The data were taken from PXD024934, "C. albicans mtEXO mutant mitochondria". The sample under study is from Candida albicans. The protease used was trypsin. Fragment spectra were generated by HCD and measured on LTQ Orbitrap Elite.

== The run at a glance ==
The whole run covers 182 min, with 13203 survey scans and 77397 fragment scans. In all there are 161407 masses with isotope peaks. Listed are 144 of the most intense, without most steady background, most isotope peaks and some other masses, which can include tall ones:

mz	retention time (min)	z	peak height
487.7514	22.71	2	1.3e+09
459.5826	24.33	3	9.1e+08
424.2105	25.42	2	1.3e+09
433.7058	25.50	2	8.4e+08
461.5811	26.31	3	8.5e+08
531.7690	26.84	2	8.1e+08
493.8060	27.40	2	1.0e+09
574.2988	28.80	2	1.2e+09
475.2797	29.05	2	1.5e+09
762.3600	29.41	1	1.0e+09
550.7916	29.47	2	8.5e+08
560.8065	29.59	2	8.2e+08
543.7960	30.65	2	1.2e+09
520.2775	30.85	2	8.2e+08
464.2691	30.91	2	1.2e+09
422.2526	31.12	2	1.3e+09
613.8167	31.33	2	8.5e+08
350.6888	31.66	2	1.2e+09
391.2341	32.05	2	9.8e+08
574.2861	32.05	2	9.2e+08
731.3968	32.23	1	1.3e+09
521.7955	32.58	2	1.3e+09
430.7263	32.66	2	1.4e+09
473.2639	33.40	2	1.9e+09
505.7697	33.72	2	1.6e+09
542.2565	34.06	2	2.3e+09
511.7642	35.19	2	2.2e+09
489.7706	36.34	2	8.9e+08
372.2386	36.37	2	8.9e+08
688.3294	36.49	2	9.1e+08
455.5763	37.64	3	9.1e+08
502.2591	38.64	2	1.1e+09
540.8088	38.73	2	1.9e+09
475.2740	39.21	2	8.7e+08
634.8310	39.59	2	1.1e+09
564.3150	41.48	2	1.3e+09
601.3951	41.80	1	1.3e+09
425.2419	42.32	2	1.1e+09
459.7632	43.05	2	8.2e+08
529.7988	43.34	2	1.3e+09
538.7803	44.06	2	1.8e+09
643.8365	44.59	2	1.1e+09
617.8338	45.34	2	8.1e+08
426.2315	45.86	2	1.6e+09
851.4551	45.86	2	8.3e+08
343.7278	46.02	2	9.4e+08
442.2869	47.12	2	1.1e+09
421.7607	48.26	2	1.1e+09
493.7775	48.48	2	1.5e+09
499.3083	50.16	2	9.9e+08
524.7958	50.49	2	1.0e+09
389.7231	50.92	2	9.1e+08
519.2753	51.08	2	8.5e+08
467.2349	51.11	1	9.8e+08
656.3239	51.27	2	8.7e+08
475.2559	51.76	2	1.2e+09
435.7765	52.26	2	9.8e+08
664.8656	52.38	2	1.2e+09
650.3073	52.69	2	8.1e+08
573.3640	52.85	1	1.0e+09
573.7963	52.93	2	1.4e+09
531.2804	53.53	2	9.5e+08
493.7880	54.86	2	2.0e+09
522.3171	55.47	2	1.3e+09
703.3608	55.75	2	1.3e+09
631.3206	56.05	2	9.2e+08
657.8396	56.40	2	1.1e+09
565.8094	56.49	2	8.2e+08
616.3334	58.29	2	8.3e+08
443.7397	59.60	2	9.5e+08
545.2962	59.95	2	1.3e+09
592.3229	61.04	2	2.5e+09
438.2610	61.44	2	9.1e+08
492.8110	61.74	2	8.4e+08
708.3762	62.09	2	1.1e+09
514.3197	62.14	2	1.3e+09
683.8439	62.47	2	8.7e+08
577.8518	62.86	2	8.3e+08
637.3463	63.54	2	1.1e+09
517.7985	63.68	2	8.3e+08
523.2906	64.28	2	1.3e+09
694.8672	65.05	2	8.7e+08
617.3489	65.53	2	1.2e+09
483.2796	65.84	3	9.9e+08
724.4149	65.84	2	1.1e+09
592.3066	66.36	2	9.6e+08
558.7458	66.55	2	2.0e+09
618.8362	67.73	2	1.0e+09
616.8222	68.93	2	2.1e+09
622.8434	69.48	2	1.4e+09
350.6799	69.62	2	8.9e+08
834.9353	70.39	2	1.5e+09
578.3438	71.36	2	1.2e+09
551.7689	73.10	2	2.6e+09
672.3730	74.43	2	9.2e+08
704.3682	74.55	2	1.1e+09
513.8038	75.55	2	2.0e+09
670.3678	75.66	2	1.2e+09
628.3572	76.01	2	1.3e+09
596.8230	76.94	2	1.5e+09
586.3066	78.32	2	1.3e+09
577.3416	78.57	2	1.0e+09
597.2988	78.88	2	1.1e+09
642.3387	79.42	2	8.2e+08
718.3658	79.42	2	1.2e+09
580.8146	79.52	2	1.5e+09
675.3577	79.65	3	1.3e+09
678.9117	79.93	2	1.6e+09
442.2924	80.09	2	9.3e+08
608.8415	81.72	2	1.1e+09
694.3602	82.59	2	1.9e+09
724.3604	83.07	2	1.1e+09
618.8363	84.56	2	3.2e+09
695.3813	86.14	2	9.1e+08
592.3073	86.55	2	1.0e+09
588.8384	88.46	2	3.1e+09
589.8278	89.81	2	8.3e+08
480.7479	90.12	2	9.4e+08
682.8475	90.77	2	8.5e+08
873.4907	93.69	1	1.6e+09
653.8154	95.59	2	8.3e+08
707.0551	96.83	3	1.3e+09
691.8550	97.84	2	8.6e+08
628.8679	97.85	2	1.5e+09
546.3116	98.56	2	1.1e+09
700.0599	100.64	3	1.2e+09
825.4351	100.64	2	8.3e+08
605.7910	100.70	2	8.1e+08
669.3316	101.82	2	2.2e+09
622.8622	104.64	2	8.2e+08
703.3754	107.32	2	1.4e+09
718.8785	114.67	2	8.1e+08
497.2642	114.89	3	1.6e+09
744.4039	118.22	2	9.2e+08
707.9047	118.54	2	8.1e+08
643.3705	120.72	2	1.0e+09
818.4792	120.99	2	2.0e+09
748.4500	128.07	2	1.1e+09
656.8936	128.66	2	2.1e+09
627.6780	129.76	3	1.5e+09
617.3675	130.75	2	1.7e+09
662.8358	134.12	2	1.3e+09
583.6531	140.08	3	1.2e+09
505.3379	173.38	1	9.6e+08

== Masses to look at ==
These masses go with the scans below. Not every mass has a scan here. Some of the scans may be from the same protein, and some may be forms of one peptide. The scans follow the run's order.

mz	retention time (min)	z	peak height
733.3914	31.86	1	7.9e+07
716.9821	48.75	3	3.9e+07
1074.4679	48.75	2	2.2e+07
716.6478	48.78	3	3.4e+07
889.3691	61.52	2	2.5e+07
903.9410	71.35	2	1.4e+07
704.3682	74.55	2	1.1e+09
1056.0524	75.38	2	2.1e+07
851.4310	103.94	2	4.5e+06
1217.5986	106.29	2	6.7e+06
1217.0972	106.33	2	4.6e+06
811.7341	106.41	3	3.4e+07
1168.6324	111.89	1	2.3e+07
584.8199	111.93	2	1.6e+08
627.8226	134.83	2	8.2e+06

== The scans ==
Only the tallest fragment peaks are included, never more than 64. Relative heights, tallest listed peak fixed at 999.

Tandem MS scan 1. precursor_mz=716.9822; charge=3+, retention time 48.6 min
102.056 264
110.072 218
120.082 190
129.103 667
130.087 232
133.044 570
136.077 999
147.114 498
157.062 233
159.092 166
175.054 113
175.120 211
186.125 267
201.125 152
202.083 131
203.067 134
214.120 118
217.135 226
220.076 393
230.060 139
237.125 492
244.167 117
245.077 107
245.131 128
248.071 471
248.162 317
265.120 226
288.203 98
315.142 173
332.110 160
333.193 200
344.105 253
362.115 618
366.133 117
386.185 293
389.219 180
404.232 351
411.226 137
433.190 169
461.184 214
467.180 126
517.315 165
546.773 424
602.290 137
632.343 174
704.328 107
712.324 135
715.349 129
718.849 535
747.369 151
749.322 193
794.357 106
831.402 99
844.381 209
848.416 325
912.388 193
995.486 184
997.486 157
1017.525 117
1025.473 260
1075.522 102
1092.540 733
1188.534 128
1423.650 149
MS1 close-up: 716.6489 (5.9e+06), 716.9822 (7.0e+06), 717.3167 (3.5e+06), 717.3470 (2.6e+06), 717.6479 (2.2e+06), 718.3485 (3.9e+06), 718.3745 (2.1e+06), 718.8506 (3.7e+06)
Proposed sequence: C(+57.02)SNVTYSDEPFTDDKNQK at M+1
Match confidence: 99%
Close rivals: none
Matched peaks: 102.056 = E immonium; 120.082 = F immonium; 129.103 = y1-H2O; 130.087 = y1-NH3; 133.044 = a1; 136.077 = Y immonium; 147.114 = y1; 186.125 = int(NV-CO); 201.125 = int(VT); 202.083 = int(SN); 203.067 = int(SD); 214.120 = int(NV); 217.135 = int(PF-CO); 220.076 = a2; 230.060 = b2-H2O; 237.125 = int(TY-CO); 245.077 = int(DE); 245.131 = int(PF); 248.071 = b2; 265.120 = int(TY); 332.110 = int(SDE); 344.105 = b3-H2O; 362.115 = b3; 366.133 = int(YSD); 389.219 = y3; 433.190 = a4; 461.184 = b4; 467.180 = int(TYSD); 517.315 = y4; 546.773 = y9++; 602.290 = y10-H2O++; 632.343 = y5; 704.328 = int(PFTDDK); 712.324 = y12++; 747.369 = y6; 844.381 = y14++; 848.416 = y7; 995.486 = y8; 1075.522 = y9-NH3; 1092.540 = y9; 1423.650 = y12

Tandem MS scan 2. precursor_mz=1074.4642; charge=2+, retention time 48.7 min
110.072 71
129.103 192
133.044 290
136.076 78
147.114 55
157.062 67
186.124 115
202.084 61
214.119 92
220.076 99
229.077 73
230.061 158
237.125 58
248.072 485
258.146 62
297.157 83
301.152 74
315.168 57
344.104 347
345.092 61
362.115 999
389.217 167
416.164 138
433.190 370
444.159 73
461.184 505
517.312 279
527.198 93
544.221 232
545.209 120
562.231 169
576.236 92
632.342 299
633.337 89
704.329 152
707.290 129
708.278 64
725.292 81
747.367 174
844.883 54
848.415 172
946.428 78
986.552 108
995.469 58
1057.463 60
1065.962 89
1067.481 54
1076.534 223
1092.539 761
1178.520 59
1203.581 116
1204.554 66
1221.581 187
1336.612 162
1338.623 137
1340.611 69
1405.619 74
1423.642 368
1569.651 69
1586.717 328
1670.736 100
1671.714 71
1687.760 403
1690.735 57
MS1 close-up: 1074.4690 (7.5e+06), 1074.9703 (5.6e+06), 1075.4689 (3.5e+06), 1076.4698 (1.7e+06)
Proposed sequence: C(+57.02)SNVTYSDEPFTDDKNQK
Match confidence: 99%
Close rivals: none
Matched peaks: 129.103 = y1-H2O; 133.044 = a1; 136.076 = Y immonium; 147.114 = y1; 186.124 = int(NV-CO); 202.084 = int(SN); 214.119 = int(NV); 220.076 = a2; 230.061 = b2-H2O; 248.072 = b2; 258.146 = y2-NH3; 297.157 = int(NVT-H2O); 301.152 = int(SNV); 315.168 = int(NVT); 344.104 = b3-H2O; 345.092 = b3-NH3; 362.115 = b3; 389.217 = y3; 433.190 = a4; 444.159 = b4-NH3; 461.184 = b4; 517.312 = y4; 544.221 = b5-H2O; 545.209 = b5-NH3; 562.231 = b5; 576.236 = int(PFTDD); 632.342 = y5; 704.329 = int(PFTDDK); 707.290 = b6-H2O; 725.292 = b6; 747.367 = y6; 848.415 = y7; 1065.962 = parent-NH3++; 1092.539 = y9; 1203.581 = y10-H2O; 1204.554 = y10-NH3; 1221.581 = y10; 1336.612 = y11; 1405.619 = y12-H2O; 1423.642 = y12; 1586.717 = y13; 1670.736 = y14-NH3; 1687.760 = y14

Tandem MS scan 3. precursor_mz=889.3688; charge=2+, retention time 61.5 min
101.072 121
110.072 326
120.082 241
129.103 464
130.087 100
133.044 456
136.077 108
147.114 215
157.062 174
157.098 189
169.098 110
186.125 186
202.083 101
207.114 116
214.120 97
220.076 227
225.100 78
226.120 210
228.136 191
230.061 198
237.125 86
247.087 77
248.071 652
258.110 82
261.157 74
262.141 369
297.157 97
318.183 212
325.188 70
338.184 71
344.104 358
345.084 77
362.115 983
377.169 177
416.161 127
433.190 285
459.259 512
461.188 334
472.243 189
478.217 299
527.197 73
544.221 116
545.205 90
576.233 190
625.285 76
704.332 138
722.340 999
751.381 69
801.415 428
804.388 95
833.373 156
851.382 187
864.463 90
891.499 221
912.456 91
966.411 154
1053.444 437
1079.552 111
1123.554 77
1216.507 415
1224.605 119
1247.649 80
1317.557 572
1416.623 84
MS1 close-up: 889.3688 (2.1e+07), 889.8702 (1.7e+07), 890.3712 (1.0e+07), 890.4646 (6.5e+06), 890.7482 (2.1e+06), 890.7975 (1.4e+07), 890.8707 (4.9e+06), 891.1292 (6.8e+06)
Against scan 2, the neutral mass is about 370.19 Da lighter. Shared peaks include scan 2's b2, b3, b4 and y1. Shifted by that mass: scan 2's y6 to 377.169 (y3 here), y7 to 478.217 (y4 here), y9 to 722.340 (y6 here), y10 to 851.382 (y7 here), y11 to 966.411 (y8 here).
Proposed sequence: C(+57.02)SNVTYSDEPFTDDK
Match confidence: 99%
Close rivals: none
Matched peaks: 120.082 = F immonium; 129.103 = y1-H2O; 130.087 = y1-NH3; 133.044 = a1; 136.077 = Y immonium; 147.114 = y1; 186.125 = int(NV-CO); 202.083 = int(SN); 214.120 = int(NV); 220.076 = a2; 230.061 = b2-H2O; 248.071 = b2; 262.141 = y2; 344.104 = b3-H2O; 345.084 = b3-NH3; 362.115 = b3; 377.169 = y3; 433.190 = a4; 461.188 = b4; 478.217 = y4; 544.221 = b5-H2O; 545.205 = b5-NH3; 576.233 = int(PFTDD); 625.285 = y5; 704.332 = y6-H2O; 722.340 = y6; 833.373 = y7-H2O; 851.382 = y7; 966.411 = y8; 1053.444 = y9; 1216.507 = y10; 1317.557 = y11; 1416.623 = y12

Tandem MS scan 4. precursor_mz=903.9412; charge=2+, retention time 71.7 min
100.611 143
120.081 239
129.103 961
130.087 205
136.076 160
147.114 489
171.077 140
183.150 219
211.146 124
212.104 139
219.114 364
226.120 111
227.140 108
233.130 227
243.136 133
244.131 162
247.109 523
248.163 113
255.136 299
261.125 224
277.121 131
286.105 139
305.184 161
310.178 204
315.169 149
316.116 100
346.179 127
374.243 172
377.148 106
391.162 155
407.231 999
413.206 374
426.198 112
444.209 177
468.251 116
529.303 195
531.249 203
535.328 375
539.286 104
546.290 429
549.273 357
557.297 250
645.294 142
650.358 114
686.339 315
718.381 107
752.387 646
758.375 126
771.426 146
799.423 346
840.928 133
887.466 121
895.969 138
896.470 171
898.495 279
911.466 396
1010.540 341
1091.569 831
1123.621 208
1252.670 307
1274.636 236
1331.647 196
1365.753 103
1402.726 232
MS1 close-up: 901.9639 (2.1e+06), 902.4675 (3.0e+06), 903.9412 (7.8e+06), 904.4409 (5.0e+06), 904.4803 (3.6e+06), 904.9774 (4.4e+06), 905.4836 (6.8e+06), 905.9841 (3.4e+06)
Proposed sequence: STDPLSDPRPSWYGTK
Match confidence: 90%
Close rivals: none
Matched peaks: 129.103 = y1-H2O; 130.087 = y1-NH3; 136.076 = Y immonium; 147.114 = y1; 171.077 = b2-H2O; 248.163 = y2; 286.105 = b3-H2O; 305.184 = y3; 413.206 = int(DPLS); 468.251 = y4; 546.290 = y9++; 752.387 = y13++; 1091.569 = y9

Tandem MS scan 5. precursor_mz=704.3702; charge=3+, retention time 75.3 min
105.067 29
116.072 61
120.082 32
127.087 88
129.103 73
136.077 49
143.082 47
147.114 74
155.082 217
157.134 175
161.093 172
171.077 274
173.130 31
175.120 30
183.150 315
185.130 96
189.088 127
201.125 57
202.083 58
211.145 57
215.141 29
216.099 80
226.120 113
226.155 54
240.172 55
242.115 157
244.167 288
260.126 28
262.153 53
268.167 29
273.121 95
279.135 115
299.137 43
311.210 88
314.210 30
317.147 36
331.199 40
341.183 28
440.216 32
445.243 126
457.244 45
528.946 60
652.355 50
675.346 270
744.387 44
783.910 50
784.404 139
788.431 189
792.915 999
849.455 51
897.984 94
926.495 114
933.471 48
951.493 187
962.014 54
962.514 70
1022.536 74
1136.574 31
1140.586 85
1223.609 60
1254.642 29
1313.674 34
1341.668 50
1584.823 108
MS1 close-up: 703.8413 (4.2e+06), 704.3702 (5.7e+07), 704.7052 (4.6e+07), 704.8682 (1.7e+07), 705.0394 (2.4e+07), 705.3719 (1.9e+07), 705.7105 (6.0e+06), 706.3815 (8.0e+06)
Proposed sequence: TSAGPIPGNNLRPYLDNSPK
Match confidence: 99%
Close rivals: none
Matched peaks: 127.087 = int(GP-CO); 129.103 = y1-H2O; 136.077 = Y immonium; 147.114 = y1; 155.082 = int(GP); 161.093 = a2; 171.077 = b2-H2O; 183.150 = int(PI-CO); 189.088 = b2; 202.083 = int(NS); 211.145 = int(PI); 216.099 = int(SAG); 226.120 = int(AGP); 226.155 = y2-H2O; 242.115 = b3-H2O; 244.167 = y2; 260.126 = b3; 268.167 = int(GPI); 299.137 = b4-H2O; 317.147 = b4; 331.199 = y3; 445.243 = y4; 652.355 = int(PGNNLR); 744.387 = y13++; 783.910 = y14-H2O++; 784.404 = y14-NH3++; 792.915 = y14++; 849.455 = y15++; 897.984 = y16++; 926.495 = y17++; 933.471 = y8; 962.014 = y18++; 962.514 = y18++ isotope; 1022.536 = b11; 1584.823 = y14
Looks chimeric with: ALSNAYIGNLESR, charge 2, m/z 704.37; its peaks: 175.120 = y1; 185.130 = b2; 262.153 = y2; 457.244 = b5; 675.346 = y6; 788.431 = y7; 951.493 = y8; 1136.574 = y10; 1223.609 = y11

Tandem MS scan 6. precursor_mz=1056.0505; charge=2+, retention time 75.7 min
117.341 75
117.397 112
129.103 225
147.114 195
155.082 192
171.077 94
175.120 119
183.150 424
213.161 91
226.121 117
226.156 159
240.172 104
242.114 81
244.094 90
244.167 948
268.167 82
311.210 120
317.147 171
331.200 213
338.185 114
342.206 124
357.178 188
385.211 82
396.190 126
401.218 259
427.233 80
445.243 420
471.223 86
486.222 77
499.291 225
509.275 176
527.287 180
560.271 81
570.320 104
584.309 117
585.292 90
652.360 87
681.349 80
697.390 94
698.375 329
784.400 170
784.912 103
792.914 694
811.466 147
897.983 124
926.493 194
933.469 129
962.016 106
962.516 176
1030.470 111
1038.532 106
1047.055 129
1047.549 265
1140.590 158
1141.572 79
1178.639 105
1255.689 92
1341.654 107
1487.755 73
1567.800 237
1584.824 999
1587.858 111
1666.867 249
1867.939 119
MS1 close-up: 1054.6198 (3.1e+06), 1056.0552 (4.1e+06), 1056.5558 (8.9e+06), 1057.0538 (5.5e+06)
Same neutral mass as scan 5, in a different charge state and at about the same time. The peaks in common include that scan's y3, y4, y8, y14, y14++, y16++, y17++ and y18++.
Proposed sequence: TSAGPIPGNNLRPYLDNSPK
Match confidence: 99%
Close rivals: none
Matched peaks: 129.103 = y1-H2O; 147.114 = y1; 155.082 = int(GP); 171.077 = b2-H2O; 226.121 = int(AGP); 226.156 = y2-H2O; 242.114 = b3-H2O; 244.167 = y2; 268.167 = int(GPI); 317.147 = b4; 331.200 = y3; 396.190 = b5-H2O; 427.233 = y4-H2O; 445.243 = y4; 499.291 = a6; 509.275 = b6-H2O; 527.287 = b6; 560.271 = y5; 652.360 = int(PGNNLR); 784.400 = y14-NH3++; 792.914 = y14++; 897.983 = y16++; 926.493 = y17++; 933.469 = y8; 962.016 = y18++; 962.516 = y18++ isotope; 1047.055 = parent-H2O++; 1047.549 = parent-NH3++; 1178.639 = b12; 1567.800 = y14-NH3; 1584.824 = y14; 1666.867 = b16; 1867.939 = b18

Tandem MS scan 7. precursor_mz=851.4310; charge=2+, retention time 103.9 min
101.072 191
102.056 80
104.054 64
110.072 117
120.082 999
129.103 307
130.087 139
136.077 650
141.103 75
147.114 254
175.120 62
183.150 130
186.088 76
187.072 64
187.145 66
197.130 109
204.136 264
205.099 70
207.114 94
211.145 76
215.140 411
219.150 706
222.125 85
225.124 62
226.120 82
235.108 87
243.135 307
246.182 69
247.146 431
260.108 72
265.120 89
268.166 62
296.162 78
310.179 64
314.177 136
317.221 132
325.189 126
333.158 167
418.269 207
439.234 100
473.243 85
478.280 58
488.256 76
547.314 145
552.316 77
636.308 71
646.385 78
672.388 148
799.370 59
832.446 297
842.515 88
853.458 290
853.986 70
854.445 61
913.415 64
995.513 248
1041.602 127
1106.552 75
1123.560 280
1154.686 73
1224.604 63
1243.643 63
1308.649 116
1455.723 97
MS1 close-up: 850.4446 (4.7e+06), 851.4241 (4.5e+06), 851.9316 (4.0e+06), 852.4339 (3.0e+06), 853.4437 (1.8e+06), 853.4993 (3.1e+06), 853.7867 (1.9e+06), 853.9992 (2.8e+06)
Proposed sequence: FVFGQQYGEVETLGK
Match confidence: 99%
Close rivals: none
Matched peaks: 101.072 = Q immonium; 102.056 = E immonium; 120.082 = F immonium; 129.103 = y1-H2O; 130.087 = y1-NH3; 136.077 = Y immonium; 147.114 = y1; 186.088 = int(GQ); 187.072 = int(GE); 187.145 = int(TL-CO); 197.130 = int(TL-H2O); 204.136 = y2; 205.099 = int(FG); 215.140 = int(TL); 219.150 = a2; 247.146 = b2; 317.221 = y3; 333.158 = int(FGQ); 418.269 = y4; 547.314 = y5; 646.385 = y6; 832.446 = y8; 995.513 = y9; 1106.552 = y10-NH3; 1123.560 = y10; 1308.649 = y12; 1455.723 = y13
Looks chimeric with: ELAYTPINYYYYK, charge 2, m/z 850.92; its peaks: 243.135 = b2; 310.179 = y2; 473.243 = y3; 636.308 = y4; 799.370 = y5; 913.415 = y6; 1224.604 = y9

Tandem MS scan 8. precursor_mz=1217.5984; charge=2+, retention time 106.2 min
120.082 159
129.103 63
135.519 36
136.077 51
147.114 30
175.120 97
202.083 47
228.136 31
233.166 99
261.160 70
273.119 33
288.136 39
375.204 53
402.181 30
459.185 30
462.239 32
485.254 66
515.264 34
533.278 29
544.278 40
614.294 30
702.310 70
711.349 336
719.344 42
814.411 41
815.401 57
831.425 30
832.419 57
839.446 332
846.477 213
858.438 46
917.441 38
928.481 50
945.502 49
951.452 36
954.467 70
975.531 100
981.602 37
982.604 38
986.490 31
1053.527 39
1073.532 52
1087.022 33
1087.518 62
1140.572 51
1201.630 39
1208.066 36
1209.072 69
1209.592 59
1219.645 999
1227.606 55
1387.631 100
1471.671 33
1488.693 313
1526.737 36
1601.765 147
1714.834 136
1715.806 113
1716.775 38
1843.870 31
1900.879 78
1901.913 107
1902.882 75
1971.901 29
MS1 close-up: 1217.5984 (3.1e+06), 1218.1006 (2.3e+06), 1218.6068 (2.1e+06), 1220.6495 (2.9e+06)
Proposed sequence: FLNSAGELITC(+57.02)SSVDKPEYFR at M+1
Match confidence: 99%
Close rivals: none
Matched peaks: 120.082 = F immonium; 136.077 = Y immonium; 175.120 = y1; 202.083 = int(NS); 228.136 = int(LN); 233.166 = a2; 261.160 = b2; 273.119 = int(NSA); 375.204 = b3; 462.239 = b4; 485.254 = y3; 515.264 = b5-H2O; 533.278 = b5; 614.294 = y4; 702.310 = b7-NH3; 711.349 = y5; 719.344 = b7; 814.411 = b8-H2O; 815.401 = b8-NH3; 832.419 = b8; 839.446 = y6; 928.481 = b9-NH3; 945.502 = b9; 954.467 = y7; 986.490 = y17++; 1053.527 = y8; 1087.022 = y19++; 1087.518 = y19++ isotope; 1140.572 = y9; 1208.066 = parent-H2O++; 1209.592 = y10-H2O; 1227.606 = y10; 1387.631 = y11; 1471.671 = y12-NH3; 1488.693 = y12; 1601.765 = y13; 1714.834 = y14; 1843.870 = y15; 1900.879 = y16

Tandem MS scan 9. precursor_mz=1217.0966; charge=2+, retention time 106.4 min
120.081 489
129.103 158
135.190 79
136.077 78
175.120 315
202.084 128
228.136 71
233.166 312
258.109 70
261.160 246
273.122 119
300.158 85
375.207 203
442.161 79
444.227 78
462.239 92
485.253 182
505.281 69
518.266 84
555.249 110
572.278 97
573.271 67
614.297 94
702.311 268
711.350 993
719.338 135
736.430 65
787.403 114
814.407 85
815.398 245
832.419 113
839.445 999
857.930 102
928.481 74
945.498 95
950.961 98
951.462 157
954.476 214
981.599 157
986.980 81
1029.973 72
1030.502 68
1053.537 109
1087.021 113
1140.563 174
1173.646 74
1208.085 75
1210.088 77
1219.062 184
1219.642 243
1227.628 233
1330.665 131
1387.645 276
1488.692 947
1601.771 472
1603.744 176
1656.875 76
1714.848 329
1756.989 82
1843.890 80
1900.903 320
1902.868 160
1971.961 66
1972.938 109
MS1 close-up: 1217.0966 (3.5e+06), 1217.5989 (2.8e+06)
Proposed sequence: FLNSAGELITC(+57.02)SSVDKPEYFR
Match confidence: 99%
Close rivals: none
Matched peaks: 120.081 = F immonium; 136.077 = Y immonium; 175.120 = y1; 202.084 = int(NS); 228.136 = int(LN); 233.166 = a2; 258.109 = int(AGE); 261.160 = b2; 273.122 = int(NSA); 300.158 = int(GEL); 375.207 = b3; 444.227 = b4-H2O; 462.239 = b4; 485.253 = y3; 518.266 = int(KPEY); 572.278 = b6-H2O; 573.271 = b6-NH3; 614.297 = y4; 702.311 = b7-NH3; 711.350 = y5; 719.338 = b7; 814.407 = b8-H2O; 815.398 = b8-NH3; 832.419 = b8; 839.445 = y6; 857.930 = y14++; 928.481 = b9-NH3; 945.498 = b9; 950.961 = y16++; 951.462 = y16++ isotope; 954.476 = y7; 1053.537 = y8; 1087.021 = y19++; 1140.563 = y9; 1208.085 = parent-H2O++; 1387.645 = y11; 1488.692 = y12; 1601.771 = y13; 1714.848 = y14; 1843.890 = y15; 1900.903 = y16; 1971.961 = y17

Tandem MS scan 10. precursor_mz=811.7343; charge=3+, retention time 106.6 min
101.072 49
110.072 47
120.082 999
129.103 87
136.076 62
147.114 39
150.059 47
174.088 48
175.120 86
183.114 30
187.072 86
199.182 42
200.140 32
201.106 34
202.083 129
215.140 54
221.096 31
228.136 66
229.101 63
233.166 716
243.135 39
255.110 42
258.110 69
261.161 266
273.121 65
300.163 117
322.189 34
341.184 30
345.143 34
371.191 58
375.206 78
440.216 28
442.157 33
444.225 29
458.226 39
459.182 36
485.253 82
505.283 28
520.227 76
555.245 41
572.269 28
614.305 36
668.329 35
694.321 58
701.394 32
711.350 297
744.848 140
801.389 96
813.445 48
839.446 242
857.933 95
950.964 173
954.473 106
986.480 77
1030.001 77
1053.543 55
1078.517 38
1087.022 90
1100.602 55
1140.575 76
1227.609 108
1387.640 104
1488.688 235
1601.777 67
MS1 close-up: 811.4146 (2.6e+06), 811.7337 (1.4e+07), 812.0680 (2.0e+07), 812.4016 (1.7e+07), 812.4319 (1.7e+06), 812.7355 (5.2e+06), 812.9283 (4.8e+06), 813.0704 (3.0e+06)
Same neutral mass as scan 9, at another charge and at about the same time. Recurring here: scan 9's y8, y9, y11, y12, y13, y14++, y16++ and y19++.
Proposed sequence: FLNSAGELITC(+57.02)SSVDKPEYFR
Match confidence: 99%
Close rivals: none
Matched peaks: 120.082 = F immonium; 136.076 = Y immonium; 174.088 = int(NS-CO); 175.120 = y1; 187.072 = int(GE); 200.140 = int(LN-CO); 202.083 = int(NS); 215.140 = int(IT); 228.136 = int(LN); 233.166 = a2; 243.135 = int(EL); 255.110 = int(NSA-H2O); 258.110 = int(AGE); 261.161 = b2; 273.121 = int(NSA); 322.189 = y2; 341.184 = int(DKP); 345.143 = int(SAGE); 375.206 = b3; 444.225 = b4-H2O; 485.253 = y3; 694.321 = y11++; 711.350 = y5; 744.848 = y12++; 801.389 = y13++; 839.446 = y6; 857.933 = y14++; 950.964 = y16++; 954.473 = y7; 986.480 = y17++; 1030.001 = y18++; 1053.543 = y8; 1078.517 = y19-NH3++; 1087.022 = y19++; 1140.575 = y9; 1227.609 = y10; 1387.640 = y11; 1488.688 = y12; 1601.777 = y13

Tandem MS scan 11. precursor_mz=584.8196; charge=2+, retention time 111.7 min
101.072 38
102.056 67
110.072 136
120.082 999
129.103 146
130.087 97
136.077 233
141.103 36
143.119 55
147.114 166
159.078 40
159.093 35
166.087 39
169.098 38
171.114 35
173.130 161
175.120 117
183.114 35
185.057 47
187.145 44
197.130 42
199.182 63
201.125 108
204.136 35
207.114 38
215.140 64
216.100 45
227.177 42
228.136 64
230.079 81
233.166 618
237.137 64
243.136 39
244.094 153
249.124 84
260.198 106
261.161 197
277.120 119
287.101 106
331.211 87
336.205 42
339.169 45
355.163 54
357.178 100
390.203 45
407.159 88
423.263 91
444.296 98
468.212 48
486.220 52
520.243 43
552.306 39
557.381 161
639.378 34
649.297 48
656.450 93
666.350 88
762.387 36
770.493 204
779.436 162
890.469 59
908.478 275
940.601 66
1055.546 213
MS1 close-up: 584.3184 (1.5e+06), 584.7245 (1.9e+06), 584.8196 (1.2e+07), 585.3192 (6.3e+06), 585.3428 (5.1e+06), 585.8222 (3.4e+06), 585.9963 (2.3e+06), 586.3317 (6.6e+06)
Proposed sequence: IFELNEYLK
Match confidence: 99%
Close rivals: none
Matched peaks: 102.056 = E immonium; 120.082 = F immonium; 129.103 = y1-H2O; 130.087 = y1-NH3; 136.077 = Y immonium; 147.114 = y1; 215.140 = int(EL-CO); 216.100 = int(NE-CO); 228.136 = int(LN); 233.166 = a2; 243.136 = int(EL); 244.094 = int(NE); 249.124 = int(FE-CO); 260.198 = y2; 261.161 = b2; 277.120 = int(FE); 339.169 = int(ELN-H2O); 357.178 = int(ELN); 390.203 = b3; 407.159 = int(NEY); 423.263 = y3; 486.220 = int(ELNE); 520.243 = int(LNEY); 552.306 = y4; 666.350 = y5; 779.436 = y6; 890.469 = y7-H2O; 908.478 = y7; 1055.546 = y8

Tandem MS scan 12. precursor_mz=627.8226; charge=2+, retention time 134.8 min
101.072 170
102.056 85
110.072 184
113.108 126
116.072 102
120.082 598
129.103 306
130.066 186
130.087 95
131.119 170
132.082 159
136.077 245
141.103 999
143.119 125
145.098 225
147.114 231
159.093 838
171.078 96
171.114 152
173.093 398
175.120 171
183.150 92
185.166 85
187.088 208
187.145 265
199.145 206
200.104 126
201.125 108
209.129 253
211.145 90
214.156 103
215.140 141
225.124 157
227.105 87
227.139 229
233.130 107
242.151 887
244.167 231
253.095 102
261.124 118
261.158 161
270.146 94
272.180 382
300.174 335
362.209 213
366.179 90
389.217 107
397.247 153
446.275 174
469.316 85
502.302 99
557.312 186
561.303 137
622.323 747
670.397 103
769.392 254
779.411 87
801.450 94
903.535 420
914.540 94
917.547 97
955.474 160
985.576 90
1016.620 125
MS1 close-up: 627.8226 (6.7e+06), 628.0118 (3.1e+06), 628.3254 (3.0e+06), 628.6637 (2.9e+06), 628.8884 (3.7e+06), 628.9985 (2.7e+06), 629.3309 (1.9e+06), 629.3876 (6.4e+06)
Proposed sequence: IWWFPYTNK
Match confidence: 99%
Close rivals: none
Matched peaks: 120.082 = F immonium; 129.103 = y1-H2O; 130.087 = y1-NH3; 136.077 = Y immonium; 147.114 = y1; 159.093 = W immonium; 261.158 = y2; 272.180 = a2; 300.174 = b2; 362.209 = y3; 622.323 = y5; 769.392 = y6; 955.474 = y7

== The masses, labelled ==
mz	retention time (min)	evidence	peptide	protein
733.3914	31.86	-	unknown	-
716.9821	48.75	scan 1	C(+57.02)SNVTYSDEPFTDDKNQK at M+1	ALO1
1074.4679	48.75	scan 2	C(+57.02)SNVTYSDEPFTDDKNQK	ALO1
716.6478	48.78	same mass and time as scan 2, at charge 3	C(+57.02)SNVTYSDEPFTDDKNQK	ALO1
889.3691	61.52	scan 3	C(+57.02)SNVTYSDEPFTDDK	ALO1
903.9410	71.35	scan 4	STDPLSDPRPSWYGTK	ALO1
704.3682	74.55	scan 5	TSAGPIPGNNLRPYLDNSPK	ALO1
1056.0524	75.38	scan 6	TSAGPIPGNNLRPYLDNSPK	ALO1
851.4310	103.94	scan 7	FVFGQQYGEVETLGK	ALO1
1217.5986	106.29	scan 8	FLNSAGELITC(+57.02)SSVDKPEYFR at M+1	ALO1
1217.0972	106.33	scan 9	FLNSAGELITC(+57.02)SSVDKPEYFR	ALO1
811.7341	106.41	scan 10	FLNSAGELITC(+57.02)SSVDKPEYFR	ALO1
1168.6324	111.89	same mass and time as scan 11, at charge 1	IFELNEYLK	ALO1
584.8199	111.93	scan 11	IFELNEYLK	ALO1
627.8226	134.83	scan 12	IWWFPYTNK	ALO1

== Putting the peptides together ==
- Scans 1, 2, 3, 4, 5, 6, 7, 8, 9, 10, 11 and 12: 8 peptides of D-arabinono-1,4-lactone oxidase (ALO1, O93852). These scans cover residues 115-123, 167-187, 240-248, 257-272, 299-313, 375-392 and 407-426 of its 557 residues.